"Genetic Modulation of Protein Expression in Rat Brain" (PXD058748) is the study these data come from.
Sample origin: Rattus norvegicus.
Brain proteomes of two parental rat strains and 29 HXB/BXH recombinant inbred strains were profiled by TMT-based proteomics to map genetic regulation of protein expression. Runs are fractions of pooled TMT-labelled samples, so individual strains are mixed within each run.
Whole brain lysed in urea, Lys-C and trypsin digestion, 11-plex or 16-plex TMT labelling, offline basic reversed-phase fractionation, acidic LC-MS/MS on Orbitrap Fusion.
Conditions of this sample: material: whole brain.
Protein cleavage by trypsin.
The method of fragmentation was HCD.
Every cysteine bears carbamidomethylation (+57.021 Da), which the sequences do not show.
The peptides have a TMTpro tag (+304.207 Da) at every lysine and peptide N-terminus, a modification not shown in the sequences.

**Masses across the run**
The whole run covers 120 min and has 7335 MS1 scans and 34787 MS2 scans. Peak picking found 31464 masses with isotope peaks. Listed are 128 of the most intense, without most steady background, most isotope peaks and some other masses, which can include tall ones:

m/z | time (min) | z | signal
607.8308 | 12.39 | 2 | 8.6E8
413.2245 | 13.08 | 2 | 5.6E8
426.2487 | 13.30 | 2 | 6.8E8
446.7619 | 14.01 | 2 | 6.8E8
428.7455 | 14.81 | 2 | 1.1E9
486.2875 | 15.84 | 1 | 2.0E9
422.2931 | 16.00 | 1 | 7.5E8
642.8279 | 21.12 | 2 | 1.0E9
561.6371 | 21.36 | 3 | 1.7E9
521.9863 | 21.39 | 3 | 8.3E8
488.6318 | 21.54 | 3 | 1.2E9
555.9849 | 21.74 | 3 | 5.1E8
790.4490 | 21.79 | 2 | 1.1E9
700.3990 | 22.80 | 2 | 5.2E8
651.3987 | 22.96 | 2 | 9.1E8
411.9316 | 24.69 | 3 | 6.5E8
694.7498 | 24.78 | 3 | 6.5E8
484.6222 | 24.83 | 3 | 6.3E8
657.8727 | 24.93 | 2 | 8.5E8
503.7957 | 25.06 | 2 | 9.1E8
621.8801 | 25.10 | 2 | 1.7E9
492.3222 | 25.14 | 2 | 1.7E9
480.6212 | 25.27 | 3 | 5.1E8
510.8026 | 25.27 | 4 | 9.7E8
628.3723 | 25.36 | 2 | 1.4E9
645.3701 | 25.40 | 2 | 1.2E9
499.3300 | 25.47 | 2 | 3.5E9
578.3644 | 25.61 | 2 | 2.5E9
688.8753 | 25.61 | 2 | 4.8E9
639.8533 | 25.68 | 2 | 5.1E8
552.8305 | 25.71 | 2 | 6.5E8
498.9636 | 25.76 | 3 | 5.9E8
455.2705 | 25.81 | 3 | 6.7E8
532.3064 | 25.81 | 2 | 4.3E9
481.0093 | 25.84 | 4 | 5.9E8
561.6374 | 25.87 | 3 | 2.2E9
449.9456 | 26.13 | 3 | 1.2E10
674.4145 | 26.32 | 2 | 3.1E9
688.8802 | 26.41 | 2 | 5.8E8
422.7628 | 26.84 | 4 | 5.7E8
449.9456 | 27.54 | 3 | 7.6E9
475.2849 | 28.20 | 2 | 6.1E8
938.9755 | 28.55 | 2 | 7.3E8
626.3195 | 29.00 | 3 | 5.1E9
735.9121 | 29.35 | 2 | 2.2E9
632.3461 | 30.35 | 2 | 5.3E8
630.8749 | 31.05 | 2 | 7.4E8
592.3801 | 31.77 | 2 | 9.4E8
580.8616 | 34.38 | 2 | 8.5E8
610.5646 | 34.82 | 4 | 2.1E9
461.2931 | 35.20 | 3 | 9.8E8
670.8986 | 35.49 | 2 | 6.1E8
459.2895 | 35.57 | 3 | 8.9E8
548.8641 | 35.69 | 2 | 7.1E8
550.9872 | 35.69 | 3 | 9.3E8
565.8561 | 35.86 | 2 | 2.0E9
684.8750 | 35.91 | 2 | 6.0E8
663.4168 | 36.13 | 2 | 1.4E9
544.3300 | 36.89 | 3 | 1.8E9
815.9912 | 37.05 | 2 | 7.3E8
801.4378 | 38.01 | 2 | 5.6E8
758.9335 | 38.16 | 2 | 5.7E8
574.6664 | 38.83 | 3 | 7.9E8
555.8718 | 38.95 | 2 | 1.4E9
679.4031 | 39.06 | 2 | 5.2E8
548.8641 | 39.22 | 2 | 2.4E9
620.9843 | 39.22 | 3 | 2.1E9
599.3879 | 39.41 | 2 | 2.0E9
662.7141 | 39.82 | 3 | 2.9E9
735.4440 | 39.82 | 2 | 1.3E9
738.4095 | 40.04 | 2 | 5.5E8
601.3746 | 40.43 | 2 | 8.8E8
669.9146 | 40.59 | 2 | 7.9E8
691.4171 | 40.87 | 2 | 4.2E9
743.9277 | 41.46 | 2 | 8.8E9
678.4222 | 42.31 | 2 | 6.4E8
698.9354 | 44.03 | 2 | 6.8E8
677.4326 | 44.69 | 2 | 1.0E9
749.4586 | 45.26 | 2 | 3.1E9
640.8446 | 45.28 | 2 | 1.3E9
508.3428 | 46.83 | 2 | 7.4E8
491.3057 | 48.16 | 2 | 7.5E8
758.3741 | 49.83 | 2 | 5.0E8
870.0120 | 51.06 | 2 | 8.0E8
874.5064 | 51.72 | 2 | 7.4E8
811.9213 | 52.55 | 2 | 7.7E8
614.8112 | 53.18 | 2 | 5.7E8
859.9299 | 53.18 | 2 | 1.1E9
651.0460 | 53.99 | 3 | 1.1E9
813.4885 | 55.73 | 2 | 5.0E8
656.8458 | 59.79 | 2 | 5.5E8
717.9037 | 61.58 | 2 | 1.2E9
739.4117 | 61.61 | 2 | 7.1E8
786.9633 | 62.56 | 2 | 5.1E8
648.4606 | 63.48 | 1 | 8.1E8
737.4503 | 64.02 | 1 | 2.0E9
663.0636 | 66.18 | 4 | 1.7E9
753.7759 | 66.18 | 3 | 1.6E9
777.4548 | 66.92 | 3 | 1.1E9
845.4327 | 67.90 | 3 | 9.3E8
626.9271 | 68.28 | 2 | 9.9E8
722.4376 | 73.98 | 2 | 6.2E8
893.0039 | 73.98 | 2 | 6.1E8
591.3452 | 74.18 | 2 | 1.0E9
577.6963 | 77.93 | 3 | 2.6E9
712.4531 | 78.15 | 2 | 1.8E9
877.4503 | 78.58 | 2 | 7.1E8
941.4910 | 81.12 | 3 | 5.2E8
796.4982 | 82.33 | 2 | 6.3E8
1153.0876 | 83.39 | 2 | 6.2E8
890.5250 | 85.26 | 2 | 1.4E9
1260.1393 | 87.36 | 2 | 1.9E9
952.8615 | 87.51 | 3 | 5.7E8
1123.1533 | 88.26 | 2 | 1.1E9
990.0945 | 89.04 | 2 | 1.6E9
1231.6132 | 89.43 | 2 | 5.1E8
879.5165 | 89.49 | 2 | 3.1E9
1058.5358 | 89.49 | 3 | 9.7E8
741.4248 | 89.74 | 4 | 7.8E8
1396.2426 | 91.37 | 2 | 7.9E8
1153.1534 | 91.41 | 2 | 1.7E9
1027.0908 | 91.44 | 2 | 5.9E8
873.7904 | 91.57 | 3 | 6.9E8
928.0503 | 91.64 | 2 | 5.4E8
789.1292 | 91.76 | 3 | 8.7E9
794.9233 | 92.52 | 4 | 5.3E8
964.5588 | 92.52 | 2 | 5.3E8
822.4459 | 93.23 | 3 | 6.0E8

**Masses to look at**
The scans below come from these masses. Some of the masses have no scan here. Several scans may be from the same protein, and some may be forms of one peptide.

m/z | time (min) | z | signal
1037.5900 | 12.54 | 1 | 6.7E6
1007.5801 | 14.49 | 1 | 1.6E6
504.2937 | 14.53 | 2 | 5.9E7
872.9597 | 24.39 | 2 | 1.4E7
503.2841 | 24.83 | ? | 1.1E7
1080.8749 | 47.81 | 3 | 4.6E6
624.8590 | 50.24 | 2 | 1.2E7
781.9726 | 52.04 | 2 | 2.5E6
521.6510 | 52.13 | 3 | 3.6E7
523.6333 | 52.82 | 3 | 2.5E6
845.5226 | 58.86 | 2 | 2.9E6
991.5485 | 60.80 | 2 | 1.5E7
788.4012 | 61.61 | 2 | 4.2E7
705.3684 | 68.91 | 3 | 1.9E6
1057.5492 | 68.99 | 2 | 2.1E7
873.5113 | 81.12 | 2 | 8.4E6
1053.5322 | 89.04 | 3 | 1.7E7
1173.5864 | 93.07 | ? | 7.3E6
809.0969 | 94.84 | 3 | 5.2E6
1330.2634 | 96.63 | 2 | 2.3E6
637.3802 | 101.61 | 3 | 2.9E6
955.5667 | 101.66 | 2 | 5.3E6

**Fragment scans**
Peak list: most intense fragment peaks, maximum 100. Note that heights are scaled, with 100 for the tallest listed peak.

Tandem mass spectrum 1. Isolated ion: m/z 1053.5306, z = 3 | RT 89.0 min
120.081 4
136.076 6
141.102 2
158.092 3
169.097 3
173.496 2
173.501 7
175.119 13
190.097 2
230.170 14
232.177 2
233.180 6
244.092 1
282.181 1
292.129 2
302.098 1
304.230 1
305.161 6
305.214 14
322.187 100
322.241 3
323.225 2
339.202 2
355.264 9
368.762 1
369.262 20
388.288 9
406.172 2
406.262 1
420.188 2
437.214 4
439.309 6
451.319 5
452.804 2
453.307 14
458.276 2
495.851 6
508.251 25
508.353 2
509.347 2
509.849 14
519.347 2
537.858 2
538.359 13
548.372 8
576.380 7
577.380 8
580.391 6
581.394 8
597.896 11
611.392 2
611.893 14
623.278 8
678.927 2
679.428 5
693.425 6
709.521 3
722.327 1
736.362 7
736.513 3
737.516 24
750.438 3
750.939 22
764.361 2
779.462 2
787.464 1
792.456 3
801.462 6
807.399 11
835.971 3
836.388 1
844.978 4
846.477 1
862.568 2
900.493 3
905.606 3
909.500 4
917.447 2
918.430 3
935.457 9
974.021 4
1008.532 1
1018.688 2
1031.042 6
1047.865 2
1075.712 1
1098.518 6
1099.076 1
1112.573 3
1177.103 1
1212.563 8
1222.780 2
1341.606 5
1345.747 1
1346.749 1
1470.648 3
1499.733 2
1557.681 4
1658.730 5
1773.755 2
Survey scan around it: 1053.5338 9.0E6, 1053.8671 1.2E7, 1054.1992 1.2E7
Call: KPALGFYDTSEENYQALDADFR - 99%
Assigned peaks:
  120.08 imm. F
  136.08 imm. Y
  141.10 PA-CO internal
  158.09 y_1-NH3
  169.10 PA internal
  175.12 y_1
  244.09 EN internal
  282.18 PAL internal
  292.13 YQ internal
  302.10 DAD internal
  305.16 y_2-NH3
  305.21 intact tag
  322.19 y_2
  339.20 PALG internal
  369.26 b_1 2+
  406.17 NYQ internal
  420.19 y_3-NH3
  437.21 y_3
  453.31 b_3 2+
  508.25 y_4
  509.85 b_4 2+
  538.36 b_5 2+
  611.89 b_6 2+
  623.28 y_5
  693.43 b_7 2+
  709.52 a_1
  736.36 y_6
  737.52 b_1
  750.94 b_8 2+
  792.46 b_9-H2O 2+
  801.46 b_9 2+
  807.40 y_7
  835.97 b_10-H2O 2+
  844.98 b_10 2+
  900.49 b_11-H2O 2+
  905.61 b_3
  909.50 b_11 2+
  917.45 y_8-H2O
  918.43 y_8-NH3
  935.46 y_8
  974.02 b_12 2+
  1018.69 b_4
  1031.04 b_13 2+
  1047.87 precursor-NH3 3+
  1075.71 b_5
  1098.52 y_9
  1112.57 b_14 2+
  1212.56 y_10
  1222.78 b_6
  1341.61 y_11
  1470.65 y_12
  1557.68 y_13
  1658.73 y_14
  1773.76 y_15

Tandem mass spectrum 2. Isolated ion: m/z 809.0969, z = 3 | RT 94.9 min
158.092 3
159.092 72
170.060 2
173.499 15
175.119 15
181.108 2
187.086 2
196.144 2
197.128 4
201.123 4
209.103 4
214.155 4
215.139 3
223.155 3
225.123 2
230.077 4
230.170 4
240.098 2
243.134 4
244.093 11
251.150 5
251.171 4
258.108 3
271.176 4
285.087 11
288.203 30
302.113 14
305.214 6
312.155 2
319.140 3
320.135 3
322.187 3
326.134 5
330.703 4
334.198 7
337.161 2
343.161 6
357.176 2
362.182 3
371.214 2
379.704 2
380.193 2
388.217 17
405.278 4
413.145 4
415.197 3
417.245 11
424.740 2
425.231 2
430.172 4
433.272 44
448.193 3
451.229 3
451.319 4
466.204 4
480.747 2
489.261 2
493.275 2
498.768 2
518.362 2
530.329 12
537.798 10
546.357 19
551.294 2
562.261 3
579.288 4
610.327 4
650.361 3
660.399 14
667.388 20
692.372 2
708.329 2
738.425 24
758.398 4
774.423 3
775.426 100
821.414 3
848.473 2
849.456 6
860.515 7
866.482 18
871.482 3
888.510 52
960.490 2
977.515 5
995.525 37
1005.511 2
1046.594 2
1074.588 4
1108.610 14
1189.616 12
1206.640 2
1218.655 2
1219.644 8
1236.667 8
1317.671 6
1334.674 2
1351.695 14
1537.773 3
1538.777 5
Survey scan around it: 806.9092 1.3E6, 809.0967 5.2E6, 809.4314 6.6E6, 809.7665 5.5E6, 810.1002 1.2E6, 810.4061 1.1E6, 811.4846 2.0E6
Call: QLNDLWDQIEQAHLELR - 99%
Assigned peaks:
  158.09 y_1-NH3
  159.09 imm. W
  175.12 y_1
  181.11 AH-CO internal
  209.10 AH internal
  215.14 IE-CO internal
  223.16 HL-CO internal
  225.12 IE-H2O internal
  230.08 ND internal
  240.10 EQ-H2O internal
  243.13 IE internal
  244.09 DQ internal
  251.15 HL internal
  258.11 EQ internal
  271.18 y_2-NH3
  288.20 y_2
  302.11 WD internal
  305.21 intact tag
  322.19 AHL internal
  334.20 y_5 2+
  337.16 QAH internal
  343.16 LND internal
  357.18 DQI internal
  362.18 HLE-H2O internal
  380.19 HLE internal
  405.28 a_1
  415.20 DLW internal
  417.25 y_3
  424.74 y_7-H2O 2+
  425.23 y_7-NH3 2+
  430.17 WDQ internal
  433.27 b_1
  451.23 AHLE internal
  466.20 EQAH internal
  489.26 y_8-H2O 2+
  493.28 HLEL internal
  518.36 a_2
  530.33 y_4
  546.36 b_2
  610.33 y_10-NH3 2+
  650.36 y_5-NH3
  660.40 b_3
  667.39 y_5
  738.43 y_6
  758.40 b_4-NH3
  775.43 b_4
  848.47 y_7-H2O
  849.46 y_7-NH3
  860.52 a_5
  866.48 y_7
  871.48 b_5-NH3
  888.51 b_5
  977.52 y_8-H2O
  995.53 y_8
  1046.59 a_6
  1074.59 b_6
  1108.61 y_9
  1189.62 b_7
  1218.66 y_10-H2O
  1219.64 y_10-NH3
  1236.67 y_10
  1317.67 b_8
  1334.67 y_11-NH3
  1351.70 y_11
  1537.77 y_12
  1538.78 y_12 isotope

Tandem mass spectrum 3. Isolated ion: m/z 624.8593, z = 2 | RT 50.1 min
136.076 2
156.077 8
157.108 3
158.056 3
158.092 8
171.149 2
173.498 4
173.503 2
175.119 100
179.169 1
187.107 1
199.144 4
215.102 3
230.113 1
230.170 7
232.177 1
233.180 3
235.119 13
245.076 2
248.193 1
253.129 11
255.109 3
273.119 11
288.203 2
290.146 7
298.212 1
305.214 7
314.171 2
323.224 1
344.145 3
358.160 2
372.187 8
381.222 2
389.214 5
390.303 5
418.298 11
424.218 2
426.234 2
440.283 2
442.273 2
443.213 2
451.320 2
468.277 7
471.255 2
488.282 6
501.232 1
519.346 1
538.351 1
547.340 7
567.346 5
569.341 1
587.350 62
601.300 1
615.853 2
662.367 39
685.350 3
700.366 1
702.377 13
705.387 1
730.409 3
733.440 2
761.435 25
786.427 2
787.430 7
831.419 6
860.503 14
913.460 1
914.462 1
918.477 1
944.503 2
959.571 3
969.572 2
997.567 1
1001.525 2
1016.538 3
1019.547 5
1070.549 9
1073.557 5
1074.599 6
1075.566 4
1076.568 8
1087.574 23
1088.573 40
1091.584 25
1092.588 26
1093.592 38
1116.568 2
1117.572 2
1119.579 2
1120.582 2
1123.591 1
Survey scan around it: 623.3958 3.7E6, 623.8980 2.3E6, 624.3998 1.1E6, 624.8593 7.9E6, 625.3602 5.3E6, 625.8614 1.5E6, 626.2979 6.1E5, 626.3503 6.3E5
Call: LEDVVVDR - 99%
Assigned peaks:
  157.11 y_1-H2O
  158.09 y_1-NH3
  171.15 VV-CO internal
  175.12 y_1
  187.11 DV-CO internal
  199.14 VV internal
  215.10 DV internal
  245.08 ED internal
  273.12 y_2-NH3
  290.15 y_2
  298.21 VVV internal
  305.21 intact tag
  314.17 DVV internal
  344.15 EDV internal
  372.19 y_3-NH3
  389.21 y_3
  390.30 a_1
  418.30 b_1
  443.21 EDVV internal
  471.26 y_4-NH3
  488.28 y_4
  519.35 a_2
  547.34 b_2
  569.34 y_5-H2O
  587.35 y_5
  615.85 precursor-H2O 2+
  662.37 b_3
  685.35 y_6-NH3
  702.38 y_6
  733.44 a_4
  761.44 b_4
  831.42 y_7
  860.50 b_5
  959.57 b_6
  1074.60 b_7

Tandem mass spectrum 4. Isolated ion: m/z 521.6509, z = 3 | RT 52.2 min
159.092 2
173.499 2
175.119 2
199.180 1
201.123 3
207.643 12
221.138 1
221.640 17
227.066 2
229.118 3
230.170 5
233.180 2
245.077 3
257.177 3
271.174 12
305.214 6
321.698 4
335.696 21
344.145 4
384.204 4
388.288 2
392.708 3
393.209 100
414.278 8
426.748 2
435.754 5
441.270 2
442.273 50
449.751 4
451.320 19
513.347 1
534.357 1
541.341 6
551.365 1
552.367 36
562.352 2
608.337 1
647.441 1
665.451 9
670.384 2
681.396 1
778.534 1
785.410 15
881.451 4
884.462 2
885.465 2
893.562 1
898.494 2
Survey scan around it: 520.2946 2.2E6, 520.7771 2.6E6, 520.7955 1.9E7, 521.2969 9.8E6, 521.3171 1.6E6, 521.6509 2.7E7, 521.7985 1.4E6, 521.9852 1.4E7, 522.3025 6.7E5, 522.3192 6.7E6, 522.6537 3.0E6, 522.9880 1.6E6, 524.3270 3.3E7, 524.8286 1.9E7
Call: HVEDLLTK - 99%
Assigned peaks:
  201.12 VE-CO internal
  221.64 b_1 2+
  227.07 ED-H2O internal
  229.12 VE internal
  245.08 ED internal
  271.17 b_2 2+
  305.21 intact tag
  335.70 b_3 2+
  344.15 VED internal
  384.20 b_4-H2O 2+
  393.21 b_4 2+
  414.28 a_1
  442.27 b_1
  449.75 b_5 2+
  451.32 y_1
  513.35 a_2
  534.36 y_2-H2O
  541.34 b_2
  552.37 y_2
  647.44 y_3-H2O
  665.45 y_3
  670.38 b_3
  778.53 y_4
  785.41 b_4
  893.56 y_5
  898.49 b_5

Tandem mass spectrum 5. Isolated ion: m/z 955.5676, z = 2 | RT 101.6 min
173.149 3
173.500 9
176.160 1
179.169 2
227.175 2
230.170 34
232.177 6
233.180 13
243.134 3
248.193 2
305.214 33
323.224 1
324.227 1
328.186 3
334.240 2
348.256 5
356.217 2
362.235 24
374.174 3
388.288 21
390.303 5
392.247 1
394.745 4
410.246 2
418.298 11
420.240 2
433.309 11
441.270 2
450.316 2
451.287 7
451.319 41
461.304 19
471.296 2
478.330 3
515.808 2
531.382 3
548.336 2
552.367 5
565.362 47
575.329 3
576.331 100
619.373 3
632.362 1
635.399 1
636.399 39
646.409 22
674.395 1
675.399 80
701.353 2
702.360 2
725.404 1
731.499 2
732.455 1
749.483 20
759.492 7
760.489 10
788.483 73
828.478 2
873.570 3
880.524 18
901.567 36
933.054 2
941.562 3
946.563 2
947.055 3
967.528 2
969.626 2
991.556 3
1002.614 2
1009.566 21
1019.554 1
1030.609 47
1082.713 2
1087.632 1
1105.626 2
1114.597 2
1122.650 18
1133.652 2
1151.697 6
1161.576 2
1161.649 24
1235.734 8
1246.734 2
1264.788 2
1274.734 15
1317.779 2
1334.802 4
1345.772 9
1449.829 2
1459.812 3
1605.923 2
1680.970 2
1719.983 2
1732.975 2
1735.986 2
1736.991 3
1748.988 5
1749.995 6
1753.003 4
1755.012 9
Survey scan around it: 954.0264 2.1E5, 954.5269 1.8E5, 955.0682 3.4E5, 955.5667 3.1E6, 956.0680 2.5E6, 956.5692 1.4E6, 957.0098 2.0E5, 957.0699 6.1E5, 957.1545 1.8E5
Call: GVDVIIEMLANK - 99%
Assigned peaks:
  227.18 II internal
  243.13 IE internal
  305.21 intact tag
  328.19 DVI internal
  334.24 a_1
  356.22 IIE internal
  362.24 b_1
  374.17 IEM internal
  433.31 a_2
  441.27 DVII internal
  451.32 y_1
  461.30 b_2
  548.34 a_3
  565.36 y_2
  576.33 b_3
  619.37 y_3-NH3
  636.40 y_3
  675.40 b_4
  732.46 y_4-NH3
  749.48 y_4
  760.49 a_5
  788.48 b_5
  873.57 a_6
  880.52 y_5
  901.57 b_6
  946.56 precursor-H2O 2+
  947.06 precursor-NH3 2+
  991.56 y_6-H2O
  1002.61 a_7
  1009.57 y_6
  1030.61 b_7
  1105.63 y_7-NH3
  1122.65 y_7
  1133.65 a_8
  1161.65 b_8
  1235.73 y_8
  1246.73 a_9
  1274.73 b_9
  1317.78 y_9-NH3
  1334.80 y_9
  1345.77 b_10
  1449.83 y_10
  1459.81 b_11

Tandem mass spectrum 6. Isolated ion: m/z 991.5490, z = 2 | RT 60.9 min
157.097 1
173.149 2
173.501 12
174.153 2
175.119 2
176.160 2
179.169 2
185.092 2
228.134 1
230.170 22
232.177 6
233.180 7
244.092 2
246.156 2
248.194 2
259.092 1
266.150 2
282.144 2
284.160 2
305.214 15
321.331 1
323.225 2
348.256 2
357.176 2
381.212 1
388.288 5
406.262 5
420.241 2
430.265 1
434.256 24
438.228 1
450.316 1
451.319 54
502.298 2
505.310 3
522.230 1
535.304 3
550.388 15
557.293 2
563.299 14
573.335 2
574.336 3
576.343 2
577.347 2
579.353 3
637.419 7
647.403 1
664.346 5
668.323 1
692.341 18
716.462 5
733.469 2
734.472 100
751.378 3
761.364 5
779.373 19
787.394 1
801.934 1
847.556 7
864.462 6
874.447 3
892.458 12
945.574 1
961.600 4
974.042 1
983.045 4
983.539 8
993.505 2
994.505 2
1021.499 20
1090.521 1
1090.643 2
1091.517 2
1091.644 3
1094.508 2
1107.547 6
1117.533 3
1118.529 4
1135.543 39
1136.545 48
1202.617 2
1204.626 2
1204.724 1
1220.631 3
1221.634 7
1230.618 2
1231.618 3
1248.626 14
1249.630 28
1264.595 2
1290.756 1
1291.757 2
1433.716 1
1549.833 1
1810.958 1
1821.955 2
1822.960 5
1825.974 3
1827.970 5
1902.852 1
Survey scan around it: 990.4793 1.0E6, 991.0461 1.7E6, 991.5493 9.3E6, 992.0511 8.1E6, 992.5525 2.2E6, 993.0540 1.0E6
Call: EEESLENIPSVK - 99%
Assigned peaks:
  157.10 PS-CO internal
  185.09 PS internal
  228.13 NI internal
  244.09 EN internal
  259.09 EE internal
  266.15 PSV-H2O internal
  284.16 PSV internal
  305.21 intact tag
  357.18 LEN internal
  406.26 a_1
  434.26 b_1
  451.32 y_1
  535.30 a_2
  550.39 y_2
  563.30 b_2
  637.42 y_3
  664.35 a_3
  692.34 b_3
  716.46 y_4-H2O
  734.47 y_4
  751.38 a_4
  761.36 b_4-H2O
  779.37 b_4
  847.56 y_5
  864.46 a_5
  874.45 b_5-H2O
  892.46 b_5
  961.60 y_6
  983.05 precursor-NH3 2+
  983.54 precursor-NH3 2+ isotope
  993.51 a_6
  1021.50 b_6
  1090.64 y_7
  1091.64 y_7 isotope
  1107.55 a_7
  1117.53 b_7-H2O
  1135.54 b_7
  1136.55 b_7 isotope
  1220.63 a_8
  1230.62 b_8-H2O
  1248.63 b_8
  1290.76 y_9

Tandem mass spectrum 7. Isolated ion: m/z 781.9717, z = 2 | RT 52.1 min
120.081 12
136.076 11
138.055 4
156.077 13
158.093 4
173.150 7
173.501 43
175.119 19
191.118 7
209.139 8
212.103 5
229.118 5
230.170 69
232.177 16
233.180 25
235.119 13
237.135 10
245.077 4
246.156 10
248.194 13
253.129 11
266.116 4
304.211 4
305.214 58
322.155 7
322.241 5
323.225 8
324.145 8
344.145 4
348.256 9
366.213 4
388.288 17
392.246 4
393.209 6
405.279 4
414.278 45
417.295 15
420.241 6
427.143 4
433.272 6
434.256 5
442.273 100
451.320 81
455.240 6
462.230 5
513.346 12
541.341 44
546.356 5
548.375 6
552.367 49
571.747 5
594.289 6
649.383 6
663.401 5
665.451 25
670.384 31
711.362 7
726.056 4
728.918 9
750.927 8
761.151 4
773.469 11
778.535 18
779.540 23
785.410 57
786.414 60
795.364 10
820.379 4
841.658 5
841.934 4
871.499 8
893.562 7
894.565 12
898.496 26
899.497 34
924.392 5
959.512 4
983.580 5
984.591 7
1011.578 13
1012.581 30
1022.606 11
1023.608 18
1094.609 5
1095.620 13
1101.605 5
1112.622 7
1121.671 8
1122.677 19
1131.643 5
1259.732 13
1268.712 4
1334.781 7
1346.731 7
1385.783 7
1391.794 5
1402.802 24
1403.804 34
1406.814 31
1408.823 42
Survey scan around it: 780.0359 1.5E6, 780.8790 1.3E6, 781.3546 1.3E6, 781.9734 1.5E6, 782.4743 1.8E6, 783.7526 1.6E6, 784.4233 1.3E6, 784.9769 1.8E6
The same neutral mass as scan 4, in a different charge state and at about the same time. The peaks in common include scan 4's b_4, b_4 2+, b_5, y_1, y_2, y_3, y_4 and y_5.
Call: HVEDLLTK - 99%
Assigned peaks:
  305.21 intact tag
  344.15 VED internal
  393.21 b_4 2+
  414.28 a_1
  442.27 b_1
  451.32 y_1
  513.35 a_2
  541.34 b_2
  552.37 y_2
  665.45 y_3
  670.38 b_3
  778.54 y_4
  785.41 b_4
  893.56 y_5
  898.50 b_5
  983.58 a_6
  1011.58 b_6
  1022.61 y_6
  1094.61 b_7-H2O
  1112.62 b_7
  1121.67 y_7

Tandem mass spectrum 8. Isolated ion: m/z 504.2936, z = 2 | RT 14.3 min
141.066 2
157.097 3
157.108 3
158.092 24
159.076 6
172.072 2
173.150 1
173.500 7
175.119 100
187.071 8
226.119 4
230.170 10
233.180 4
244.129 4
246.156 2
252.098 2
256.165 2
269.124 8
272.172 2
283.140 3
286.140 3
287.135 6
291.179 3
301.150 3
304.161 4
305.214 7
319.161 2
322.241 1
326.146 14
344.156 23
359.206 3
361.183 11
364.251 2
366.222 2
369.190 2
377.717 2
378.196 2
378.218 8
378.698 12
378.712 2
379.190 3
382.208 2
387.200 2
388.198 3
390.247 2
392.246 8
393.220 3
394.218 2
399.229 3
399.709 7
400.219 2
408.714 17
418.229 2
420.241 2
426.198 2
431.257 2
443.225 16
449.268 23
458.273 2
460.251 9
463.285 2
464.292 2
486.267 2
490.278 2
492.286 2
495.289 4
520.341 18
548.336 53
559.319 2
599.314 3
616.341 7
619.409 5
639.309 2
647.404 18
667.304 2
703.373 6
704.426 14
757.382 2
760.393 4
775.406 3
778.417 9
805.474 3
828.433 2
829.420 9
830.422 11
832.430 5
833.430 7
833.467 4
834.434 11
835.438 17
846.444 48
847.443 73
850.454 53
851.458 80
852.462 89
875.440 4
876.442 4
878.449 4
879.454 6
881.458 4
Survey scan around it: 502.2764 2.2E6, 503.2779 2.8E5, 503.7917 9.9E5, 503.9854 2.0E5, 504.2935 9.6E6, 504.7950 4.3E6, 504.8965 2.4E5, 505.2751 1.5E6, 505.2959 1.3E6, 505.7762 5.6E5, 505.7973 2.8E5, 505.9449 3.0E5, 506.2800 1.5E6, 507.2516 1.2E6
Call: SGVVGER - 99%
Assigned peaks:
  157.11 y_1-H2O
  158.09 y_1-NH3
  175.12 y_1
  256.17 GVV internal
  286.14 VGE internal
  287.14 y_2-NH3
  304.16 y_2
  305.21 intact tag
  344.16 y_3-NH3
  361.18 y_3
  364.25 a_1
  392.25 b_1
  431.26 b_2-H2O
  443.23 y_4-NH3
  449.27 b_2
  460.25 y_4
  495.29 precursor-H2O 2+
  520.34 a_3
  548.34 b_3
  559.32 y_5
  599.31 y_6-NH3
  616.34 y_6
  619.41 a_4
  647.40 b_4
  704.43 b_5
  805.47 a_6
  833.47 b_6

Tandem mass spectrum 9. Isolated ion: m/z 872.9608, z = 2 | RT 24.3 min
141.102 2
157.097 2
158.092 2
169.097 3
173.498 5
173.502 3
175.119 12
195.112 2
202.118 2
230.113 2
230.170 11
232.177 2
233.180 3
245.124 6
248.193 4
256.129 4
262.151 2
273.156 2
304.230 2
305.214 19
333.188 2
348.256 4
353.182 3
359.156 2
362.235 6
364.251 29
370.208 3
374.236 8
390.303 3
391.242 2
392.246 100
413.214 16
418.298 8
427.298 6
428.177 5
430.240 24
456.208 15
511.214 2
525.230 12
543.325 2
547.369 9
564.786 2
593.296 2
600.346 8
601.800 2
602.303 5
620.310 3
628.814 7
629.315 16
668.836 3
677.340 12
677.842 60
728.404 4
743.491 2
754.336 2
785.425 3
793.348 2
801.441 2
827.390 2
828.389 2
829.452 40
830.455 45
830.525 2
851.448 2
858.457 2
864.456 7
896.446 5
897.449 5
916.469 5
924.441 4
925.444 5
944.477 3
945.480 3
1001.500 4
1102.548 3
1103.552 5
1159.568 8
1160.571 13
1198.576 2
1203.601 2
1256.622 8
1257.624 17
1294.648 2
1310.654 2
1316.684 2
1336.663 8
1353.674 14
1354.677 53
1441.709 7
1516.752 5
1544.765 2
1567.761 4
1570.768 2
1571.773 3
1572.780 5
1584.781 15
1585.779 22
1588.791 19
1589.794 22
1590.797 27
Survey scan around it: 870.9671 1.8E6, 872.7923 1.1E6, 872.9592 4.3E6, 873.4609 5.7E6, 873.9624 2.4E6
Call: SPPGTGDTQGLPASR - 99%
Assigned peaks:
  158.09 y_1-NH3
  175.12 y_1
  245.12 y_2-NH3
  256.13 PGT internal
  262.15 y_2
  305.21 intact tag
  333.19 y_3
  353.18 PPGT internal
  364.25 a_1
  392.25 b_1
  413.21 y_4-NH3
  428.18 PGTGD internal
  430.24 y_4
  525.23 PPGTGD internal
  543.33 y_5
  600.35 y_6
  628.81 y_13 2+
  677.34 y_14 2+
  728.40 y_7
  801.44 b_6
  829.45 y_8
  916.47 b_7
  944.48 y_9
  945.48 y_9 isotope
  1001.50 y_10
  1102.55 y_11
  1159.57 y_12
  1256.62 y_13
  1353.67 y_14

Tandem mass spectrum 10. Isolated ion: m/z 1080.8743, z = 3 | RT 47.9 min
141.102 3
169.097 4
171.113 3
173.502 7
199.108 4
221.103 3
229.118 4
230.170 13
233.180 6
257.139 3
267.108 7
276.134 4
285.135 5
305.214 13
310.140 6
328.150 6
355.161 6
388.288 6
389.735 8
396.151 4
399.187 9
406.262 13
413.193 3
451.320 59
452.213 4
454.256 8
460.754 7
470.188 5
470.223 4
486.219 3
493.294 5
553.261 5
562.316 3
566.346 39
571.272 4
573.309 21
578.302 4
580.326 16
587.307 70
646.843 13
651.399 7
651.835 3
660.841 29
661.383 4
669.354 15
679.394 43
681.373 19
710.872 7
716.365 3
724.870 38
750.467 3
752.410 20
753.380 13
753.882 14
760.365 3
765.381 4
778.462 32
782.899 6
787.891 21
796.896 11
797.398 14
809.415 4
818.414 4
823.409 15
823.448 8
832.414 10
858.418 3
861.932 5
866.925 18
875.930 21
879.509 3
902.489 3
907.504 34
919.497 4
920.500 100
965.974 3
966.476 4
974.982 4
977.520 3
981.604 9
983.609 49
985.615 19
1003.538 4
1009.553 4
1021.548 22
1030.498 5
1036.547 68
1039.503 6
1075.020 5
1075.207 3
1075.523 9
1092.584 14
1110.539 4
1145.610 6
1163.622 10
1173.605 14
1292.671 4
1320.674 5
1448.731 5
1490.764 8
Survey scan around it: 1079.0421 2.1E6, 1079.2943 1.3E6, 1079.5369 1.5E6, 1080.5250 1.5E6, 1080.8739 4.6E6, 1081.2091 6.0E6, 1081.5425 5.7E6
Call: TSSVVEEHFQGSASPTEAATPAADDK - 99%
Assigned peaks:
  141.10 PA-CO internal
  169.10 PA internal
  171.11 PT-CO internal
  199.11 PT internal
  229.12 VE internal
  257.14 HF-CO internal
  267.11 EH internal
  276.13 FQ internal
  285.14 HF internal
  305.21 intact tag
  310.14 PTE-H2O internal
  328.15 PTE internal
  355.16 PAAD internal
  396.15 EEH internal
  399.19 PTEA internal
  406.26 b_1
  413.19 HFQ internal
  451.32 y_1
  460.75 y_6 2+
  470.19 PAADD internal
  470.22 PTEAA internal
  493.29 b_2
  562.32 b_3-H2O
  566.35 y_2
  571.27 PTEAAT internal
  573.31 y_9-H2O 2+
  578.30 b_8-H2O 2+
  580.33 b_3
  587.31 b_8 2+
  651.40 a_4
  651.84 b_9-H2O 2+
  660.84 b_9 2+
  661.38 b_4-H2O
  679.39 b_4
  681.37 y_3
  724.87 b_10 2+
  750.47 a_5
  752.41 y_4
  753.38 b_11 2+
  753.88 b_11 2+ isotope
  778.46 b_5
  787.89 b_12-H2O 2+
  796.90 b_12 2+
  797.40 b_12 2+ isotope
  823.41 b_13-H2O 2+
  823.45 y_5
  832.41 b_13 2+
  866.93 b_14-H2O 2+
  875.93 b_14 2+
  879.51 a_6
  902.49 y_6-H2O
  907.50 b_6
  920.50 y_6
  965.97 b_16-H2O 2+
  966.48 b_16-NH3 2+
  974.98 b_16 2+
  1003.54 y_7-H2O
  1021.55 y_7
  1030.50 b_17-H2O 2+
  1036.55 b_7
  1039.50 b_17 2+
  1075.02 b_18 2+
  1075.21 precursor-NH3 3+
  1075.52 b_18 2+ isotope
  1092.58 y_8
  1110.54 b_19 2+
  1145.61 y_9-H2O
  1163.62 y_9
  1173.61 b_8
  1292.67 y_10
  1320.67 b_9
  1448.73 b_10
  1490.76 y_12

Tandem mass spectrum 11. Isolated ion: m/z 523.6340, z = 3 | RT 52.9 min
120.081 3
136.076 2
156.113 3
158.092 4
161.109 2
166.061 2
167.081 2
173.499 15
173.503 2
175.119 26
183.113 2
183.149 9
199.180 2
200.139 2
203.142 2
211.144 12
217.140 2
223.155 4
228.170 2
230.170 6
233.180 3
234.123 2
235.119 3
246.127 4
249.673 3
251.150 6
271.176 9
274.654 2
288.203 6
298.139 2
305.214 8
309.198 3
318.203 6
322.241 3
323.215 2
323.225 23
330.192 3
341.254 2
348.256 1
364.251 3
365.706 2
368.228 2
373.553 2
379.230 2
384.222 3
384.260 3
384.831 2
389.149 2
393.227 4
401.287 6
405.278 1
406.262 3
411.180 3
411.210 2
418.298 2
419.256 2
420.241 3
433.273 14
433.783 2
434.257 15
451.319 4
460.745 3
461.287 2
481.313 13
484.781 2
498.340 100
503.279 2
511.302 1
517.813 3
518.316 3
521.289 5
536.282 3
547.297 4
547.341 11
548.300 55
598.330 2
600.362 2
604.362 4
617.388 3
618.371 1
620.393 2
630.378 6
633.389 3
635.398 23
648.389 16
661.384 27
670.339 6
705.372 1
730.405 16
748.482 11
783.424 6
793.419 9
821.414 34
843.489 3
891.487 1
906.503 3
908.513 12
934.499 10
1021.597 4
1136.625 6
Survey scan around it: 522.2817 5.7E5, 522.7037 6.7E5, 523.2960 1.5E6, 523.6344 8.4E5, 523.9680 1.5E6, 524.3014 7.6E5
Call: QDLCLHPLIR - 99%
Assigned peaks:
  158.09 y_1-NH3
  175.12 y_1
  183.15 PL-CO internal
  211.14 PL internal
  223.16 LH-CO internal
  235.12 HP internal
  249.67 y_4 2+
  251.15 LH internal
  271.18 y_2-NH3
  288.20 y_2
  305.21 intact tag
  318.20 y_5 2+
  384.26 y_3-NH3
  389.15 DLC internal
  401.29 y_3
  405.28 a_1
  411.18 CLH internal
  433.27 b_1
  461.29 LHPL internal
  481.31 y_4-NH3
  498.34 y_4
  511.30 y_8 2+
  536.28 b_6 2+
  548.30 b_2
  618.37 y_5-NH3
  633.39 a_3
  635.40 y_5
  661.38 b_3
  748.48 y_6
  793.42 a_4
  821.41 b_4
  891.49 y_7-NH3
  906.50 a_5
  908.51 y_7
  934.50 b_5
  1021.60 y_8
  1136.63 y_9

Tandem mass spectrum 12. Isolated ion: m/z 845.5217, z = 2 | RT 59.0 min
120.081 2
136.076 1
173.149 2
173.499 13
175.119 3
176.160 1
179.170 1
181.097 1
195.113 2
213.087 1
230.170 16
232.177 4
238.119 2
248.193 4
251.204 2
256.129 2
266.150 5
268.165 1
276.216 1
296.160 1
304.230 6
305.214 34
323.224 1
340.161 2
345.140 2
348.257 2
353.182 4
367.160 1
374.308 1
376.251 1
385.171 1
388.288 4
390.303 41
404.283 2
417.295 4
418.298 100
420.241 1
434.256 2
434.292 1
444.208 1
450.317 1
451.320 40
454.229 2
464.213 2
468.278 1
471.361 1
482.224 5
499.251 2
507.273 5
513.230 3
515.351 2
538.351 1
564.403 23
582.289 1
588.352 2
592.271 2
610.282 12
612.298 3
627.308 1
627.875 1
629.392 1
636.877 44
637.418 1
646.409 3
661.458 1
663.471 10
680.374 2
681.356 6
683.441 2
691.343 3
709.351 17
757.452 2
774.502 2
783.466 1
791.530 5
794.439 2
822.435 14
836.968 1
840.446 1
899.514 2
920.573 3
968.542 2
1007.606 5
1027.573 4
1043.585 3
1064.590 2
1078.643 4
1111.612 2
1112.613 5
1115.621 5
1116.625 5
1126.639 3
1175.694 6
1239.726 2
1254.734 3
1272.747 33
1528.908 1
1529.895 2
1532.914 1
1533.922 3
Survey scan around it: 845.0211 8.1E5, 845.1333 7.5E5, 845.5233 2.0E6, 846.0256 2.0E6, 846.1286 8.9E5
Call: LPPASEQVIK - 99%
Assigned peaks:
  195.11 PP internal
  238.12 PAS-H2O internal
  256.13 PAS internal
  266.15 PPA internal
  305.21 intact tag
  345.14 SEQ internal
  353.18 PPAS internal
  385.17 PASE internal
  390.30 a_1
  418.30 b_1
  434.29 y_1-NH3
  444.21 SEQV internal
  451.32 y_1
  482.22 PPASE internal
  513.23 PASEQ internal
  515.35 b_2
  564.40 y_2
  588.35 y_8 2+
  610.28 PPASEQ internal
  612.30 PASEQV internal
  627.88 y_9-H2O 2+
  636.88 y_9 2+
  663.47 y_3
  683.44 b_4
  774.50 y_4-NH3
  791.53 y_4
  899.51 b_6
  920.57 y_5
  1007.61 y_6
  1027.57 b_7
  1078.64 y_7
  1126.64 b_8
  1175.69 y_8
  1239.73 b_9
  1254.73 y_9-H2O
  1272.75 y_9
Likely interfering peptide: IPNQFQGSPPTPSDQSVK (3+), giving b_3 629.39, y_3 637.42, b_4 757.45, y_7 1064.59

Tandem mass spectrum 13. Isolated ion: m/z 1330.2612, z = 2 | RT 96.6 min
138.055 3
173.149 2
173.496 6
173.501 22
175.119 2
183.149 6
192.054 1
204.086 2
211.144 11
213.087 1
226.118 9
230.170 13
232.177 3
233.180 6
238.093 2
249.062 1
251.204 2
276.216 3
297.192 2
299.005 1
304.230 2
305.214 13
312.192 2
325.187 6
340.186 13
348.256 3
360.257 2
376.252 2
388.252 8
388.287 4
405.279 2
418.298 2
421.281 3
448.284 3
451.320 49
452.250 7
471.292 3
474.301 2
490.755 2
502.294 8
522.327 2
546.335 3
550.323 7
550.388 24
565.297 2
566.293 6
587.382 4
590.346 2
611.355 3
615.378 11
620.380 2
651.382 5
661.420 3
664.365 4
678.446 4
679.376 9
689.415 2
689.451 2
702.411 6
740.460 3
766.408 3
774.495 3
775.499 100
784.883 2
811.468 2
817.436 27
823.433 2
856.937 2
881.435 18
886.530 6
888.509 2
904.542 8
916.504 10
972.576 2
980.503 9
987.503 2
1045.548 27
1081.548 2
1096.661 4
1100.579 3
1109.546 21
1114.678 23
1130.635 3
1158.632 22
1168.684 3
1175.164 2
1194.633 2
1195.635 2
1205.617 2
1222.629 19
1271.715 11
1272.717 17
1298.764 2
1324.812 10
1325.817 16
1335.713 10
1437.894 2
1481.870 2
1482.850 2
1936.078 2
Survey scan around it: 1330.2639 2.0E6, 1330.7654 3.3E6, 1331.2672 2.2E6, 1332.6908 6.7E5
Call: M[Oxidation]NLSDVELIPLPLEPQVK - 99%
Assigned peaks:
  183.15 IP-CO internal
  211.14 IP internal
  226.12 PQ internal
  305.21 intact tag
  325.19 PQV internal
  340.19 PLE internal
  421.28 IPLP internal
  451.32 y_1
  452.25 b_1
  502.29 b_2-CH4SO
  550.32 PLPLE internal
  550.39 y_2
  565.30 PLEPQ internal
  566.29 b_2
  615.38 b_3-CH4SO
  651.38 a_3
  661.42 y_3-NH3
  664.37 PLEPQV internal
  678.45 y_3
  679.38 b_3
  702.41 b_4-CH4SO
  766.41 b_4
  775.50 y_4
  817.44 b_5-CH4SO
  881.44 b_5
  886.53 y_5-H2O
  904.54 y_5
  916.50 b_6-CH4SO
  980.50 b_6
  1045.55 b_7-CH4SO
  1081.55 a_7
  1096.66 y_7-H2O
  1109.55 b_7
  1114.68 y_7
  1158.63 b_8-CH4SO
  1194.63 a_8
  1195.64 a_8 isotope
  1222.63 b_8
  1271.72 b_9-CH4SO
  1272.72 b_9-CH4SO isotope
  1324.81 y_9
  1335.71 b_9
  1437.89 y_10

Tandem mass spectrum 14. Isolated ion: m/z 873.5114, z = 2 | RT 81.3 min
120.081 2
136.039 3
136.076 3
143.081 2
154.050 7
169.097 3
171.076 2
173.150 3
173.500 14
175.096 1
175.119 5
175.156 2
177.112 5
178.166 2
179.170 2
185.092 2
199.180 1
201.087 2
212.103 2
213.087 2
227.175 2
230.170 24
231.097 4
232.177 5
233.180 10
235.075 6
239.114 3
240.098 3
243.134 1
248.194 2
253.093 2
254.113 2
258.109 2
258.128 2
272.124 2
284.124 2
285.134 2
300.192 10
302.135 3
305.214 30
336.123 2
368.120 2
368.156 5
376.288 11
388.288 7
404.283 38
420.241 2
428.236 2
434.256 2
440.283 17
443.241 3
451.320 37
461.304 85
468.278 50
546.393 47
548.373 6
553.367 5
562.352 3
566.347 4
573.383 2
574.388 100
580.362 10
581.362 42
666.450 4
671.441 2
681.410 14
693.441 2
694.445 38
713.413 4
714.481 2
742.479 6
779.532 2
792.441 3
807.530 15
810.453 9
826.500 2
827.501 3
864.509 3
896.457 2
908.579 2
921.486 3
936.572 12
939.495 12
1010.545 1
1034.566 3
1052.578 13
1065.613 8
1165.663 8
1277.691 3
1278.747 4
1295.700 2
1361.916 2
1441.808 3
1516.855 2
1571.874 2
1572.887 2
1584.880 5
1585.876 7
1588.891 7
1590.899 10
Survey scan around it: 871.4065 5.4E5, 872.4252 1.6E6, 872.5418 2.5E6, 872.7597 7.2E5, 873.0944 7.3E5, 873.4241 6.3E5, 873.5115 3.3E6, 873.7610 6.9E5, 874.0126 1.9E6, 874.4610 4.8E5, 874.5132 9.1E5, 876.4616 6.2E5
Call: YLLLEETEK - 99%
Assigned peaks:
  136.08 imm. Y
  305.21 intact tag
  440.28 a_1
  451.32 y_1
  468.28 b_1
  553.37 a_2
  562.35 y_2-H2O
  580.36 y_2
  581.36 b_2
  666.45 a_3
  681.41 y_3
  694.45 b_3
  779.53 a_4
  792.44 y_4-H2O
  807.53 b_4
  810.45 y_4
  864.51 precursor-H2O 2+
  908.58 a_5
  921.49 y_5-H2O
  936.57 b_5
  939.50 y_5
  1034.57 y_6-H2O
  1052.58 y_6
  1065.61 b_6
  1165.66 y_7
  1277.69 b_8-H2O
  1278.75 y_8
  1295.70 b_8

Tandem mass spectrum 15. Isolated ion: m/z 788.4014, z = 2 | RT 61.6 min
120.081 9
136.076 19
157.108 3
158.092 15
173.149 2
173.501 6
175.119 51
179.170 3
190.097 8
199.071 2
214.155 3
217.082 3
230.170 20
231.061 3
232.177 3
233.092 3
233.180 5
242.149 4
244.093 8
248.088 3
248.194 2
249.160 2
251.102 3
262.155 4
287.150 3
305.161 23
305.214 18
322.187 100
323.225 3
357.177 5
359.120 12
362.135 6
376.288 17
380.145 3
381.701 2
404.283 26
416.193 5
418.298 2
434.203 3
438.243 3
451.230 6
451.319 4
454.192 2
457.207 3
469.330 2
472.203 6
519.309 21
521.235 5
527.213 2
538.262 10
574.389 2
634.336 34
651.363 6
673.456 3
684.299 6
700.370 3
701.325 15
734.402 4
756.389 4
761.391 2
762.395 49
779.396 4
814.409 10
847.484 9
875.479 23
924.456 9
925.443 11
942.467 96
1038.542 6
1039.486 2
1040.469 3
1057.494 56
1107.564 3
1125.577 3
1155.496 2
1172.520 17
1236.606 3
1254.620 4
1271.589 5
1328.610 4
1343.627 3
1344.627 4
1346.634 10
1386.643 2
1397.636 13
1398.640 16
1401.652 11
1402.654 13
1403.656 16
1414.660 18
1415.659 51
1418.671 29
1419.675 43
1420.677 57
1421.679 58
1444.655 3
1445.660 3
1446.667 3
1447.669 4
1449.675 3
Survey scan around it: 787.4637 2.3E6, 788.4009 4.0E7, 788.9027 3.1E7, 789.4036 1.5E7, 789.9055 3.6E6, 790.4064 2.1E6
Call: VDDQIYSEFR - 99%
Assigned peaks:
  120.08 imm. F
  136.08 imm. Y
  157.11 y_1-H2O
  158.09 y_1-NH3
  175.12 y_1
  199.07 SE-H2O internal
  214.16 QI-CO internal
  217.08 SE internal
  231.06 DD internal
  233.09 YS-H2O internal
  242.15 QI internal
  244.09 DQ internal
  251.10 YS internal
  305.16 y_2-NH3
  305.21 intact tag
  322.19 y_2
  357.18 DQI internal
  359.12 DDQ internal
  362.14 YSE-H2O internal
  376.29 a_1
  380.15 YSE internal
  404.28 b_1
  434.20 y_3-NH3
  451.23 y_3
  472.20 DDQI internal
  519.31 b_2
  521.24 y_4-NH3
  527.21 YSEF internal
  538.26 y_4
  634.34 b_3
  684.30 y_5-NH3
  701.33 y_5
  734.40 a_4
  762.40 b_4
  779.40 precursor-H2O 2+
  814.41 y_6
  847.48 a_5
  875.48 b_5
  924.46 y_7-H2O
  925.44 y_7-NH3
  942.47 y_7
  1038.54 b_6
  1039.49 y_8-H2O
  1040.47 y_8-NH3
  1057.49 y_8
  1107.56 b_7-H2O
  1125.58 b_7
  1155.50 y_9-NH3
  1172.52 y_9
  1236.61 b_8-H2O
  1254.62 b_8

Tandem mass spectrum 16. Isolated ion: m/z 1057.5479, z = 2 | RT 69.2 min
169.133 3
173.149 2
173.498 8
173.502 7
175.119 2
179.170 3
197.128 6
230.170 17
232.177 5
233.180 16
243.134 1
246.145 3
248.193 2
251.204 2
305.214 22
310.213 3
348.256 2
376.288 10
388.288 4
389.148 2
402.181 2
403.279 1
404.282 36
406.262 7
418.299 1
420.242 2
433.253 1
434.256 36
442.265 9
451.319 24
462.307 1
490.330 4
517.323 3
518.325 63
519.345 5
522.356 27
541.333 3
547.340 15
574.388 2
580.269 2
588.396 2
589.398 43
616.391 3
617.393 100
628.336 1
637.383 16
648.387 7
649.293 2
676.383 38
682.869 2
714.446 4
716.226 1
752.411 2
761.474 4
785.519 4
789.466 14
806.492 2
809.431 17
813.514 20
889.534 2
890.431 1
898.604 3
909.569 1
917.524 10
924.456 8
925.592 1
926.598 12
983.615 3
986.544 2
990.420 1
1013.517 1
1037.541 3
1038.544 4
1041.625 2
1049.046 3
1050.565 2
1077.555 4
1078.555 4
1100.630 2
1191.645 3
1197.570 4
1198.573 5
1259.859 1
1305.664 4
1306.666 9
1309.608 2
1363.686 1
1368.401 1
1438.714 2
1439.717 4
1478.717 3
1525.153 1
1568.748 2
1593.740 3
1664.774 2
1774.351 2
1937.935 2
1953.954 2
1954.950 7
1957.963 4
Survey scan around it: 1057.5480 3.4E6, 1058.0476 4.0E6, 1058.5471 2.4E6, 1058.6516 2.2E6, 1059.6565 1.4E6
Call: ELELQCLDGDDAK - 99%
Assigned peaks:
  305.21 intact tag
  389.15 CLD internal
  402.18 LQC internal
  406.26 a_1
  434.26 b_1
  451.32 y_1
  519.35 a_2
  522.36 y_2
  547.34 b_2
  637.38 y_3
  648.39 a_3
  676.38 b_3
  752.41 y_4
  761.47 a_4
  789.47 b_4
  809.43 y_5
  889.53 a_5
  917.52 b_5
  924.46 y_6
  1037.54 y_7
  1038.54 y_7 isotope
  1077.56 b_6
  1078.56 b_6 isotope
  1197.57 y_8
  1198.57 y_8 isotope
  1305.66 b_8
  1438.71 y_10

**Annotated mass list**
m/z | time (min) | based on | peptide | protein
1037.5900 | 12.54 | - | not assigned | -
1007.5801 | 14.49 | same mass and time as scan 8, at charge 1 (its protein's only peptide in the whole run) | SGVVGER | Dkc1 (rests on one peptide)
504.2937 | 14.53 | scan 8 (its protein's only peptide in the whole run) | SGVVGER | Dkc1 (rests on one peptide)
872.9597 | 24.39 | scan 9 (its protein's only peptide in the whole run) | SPPGTGDTQGLPASR | Retreg3 (rests on one peptide)
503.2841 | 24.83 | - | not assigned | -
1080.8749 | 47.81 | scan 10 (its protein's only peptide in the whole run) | TSSVVEEHFQGSASPTEAATPAADDK | Zzef1 (rests on one peptide)
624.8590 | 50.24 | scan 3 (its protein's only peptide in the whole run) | LEDVVVDR | Mertk (rests on one peptide)
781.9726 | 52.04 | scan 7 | HVEDLLTK | Tpr
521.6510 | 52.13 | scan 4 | HVEDLLTK | Tpr
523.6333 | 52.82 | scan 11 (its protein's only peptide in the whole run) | QDLCLHPLIR | Fcsk (rests on one peptide)
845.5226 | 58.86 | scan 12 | LPPASEQVIK | a variant or close relative of Mtss1
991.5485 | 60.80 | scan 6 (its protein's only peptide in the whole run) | EEESLENIPSVK | Rab3gap1 (rests on one peptide)
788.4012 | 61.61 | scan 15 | VDDQIYSEFR | Pbdc1
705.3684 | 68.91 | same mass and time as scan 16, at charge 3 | ELELQCLDGDDAK | Slc4a1
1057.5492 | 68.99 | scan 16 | ELELQCLDGDDAK | Slc4a1
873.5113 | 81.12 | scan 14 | YLLLEETEK | Mtss1
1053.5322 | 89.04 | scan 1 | KPALGFYDTSEENYQALDADFR | Cdc5l
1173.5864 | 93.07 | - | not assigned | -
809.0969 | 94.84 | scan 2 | QLNDLWDQIEQAHLELR | Cdc5l
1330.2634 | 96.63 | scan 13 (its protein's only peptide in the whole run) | M[Oxidation]NLSDVELIPLPLEPQVK | Pik3c3 (rests on one peptide)
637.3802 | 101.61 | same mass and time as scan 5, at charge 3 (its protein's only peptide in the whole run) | GVDVIIEMLANK | Cryz (rests on one peptide)
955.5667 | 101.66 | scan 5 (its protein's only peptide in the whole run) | GVDVIIEMLANK | Cryz (rests on one peptide)

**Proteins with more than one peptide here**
- Scans 1 and 2: 2 peptides of Cell division cycle 5-like protein (Cdc5l, O08837). These scans cover residues 219-240 and 734-750 of its 802 residues.
- Scans 12 and 14: 2 peptides of MTSS I-BAR domain containing 1 (Mtss1, A0ABK0LKU5) or of its close relatives.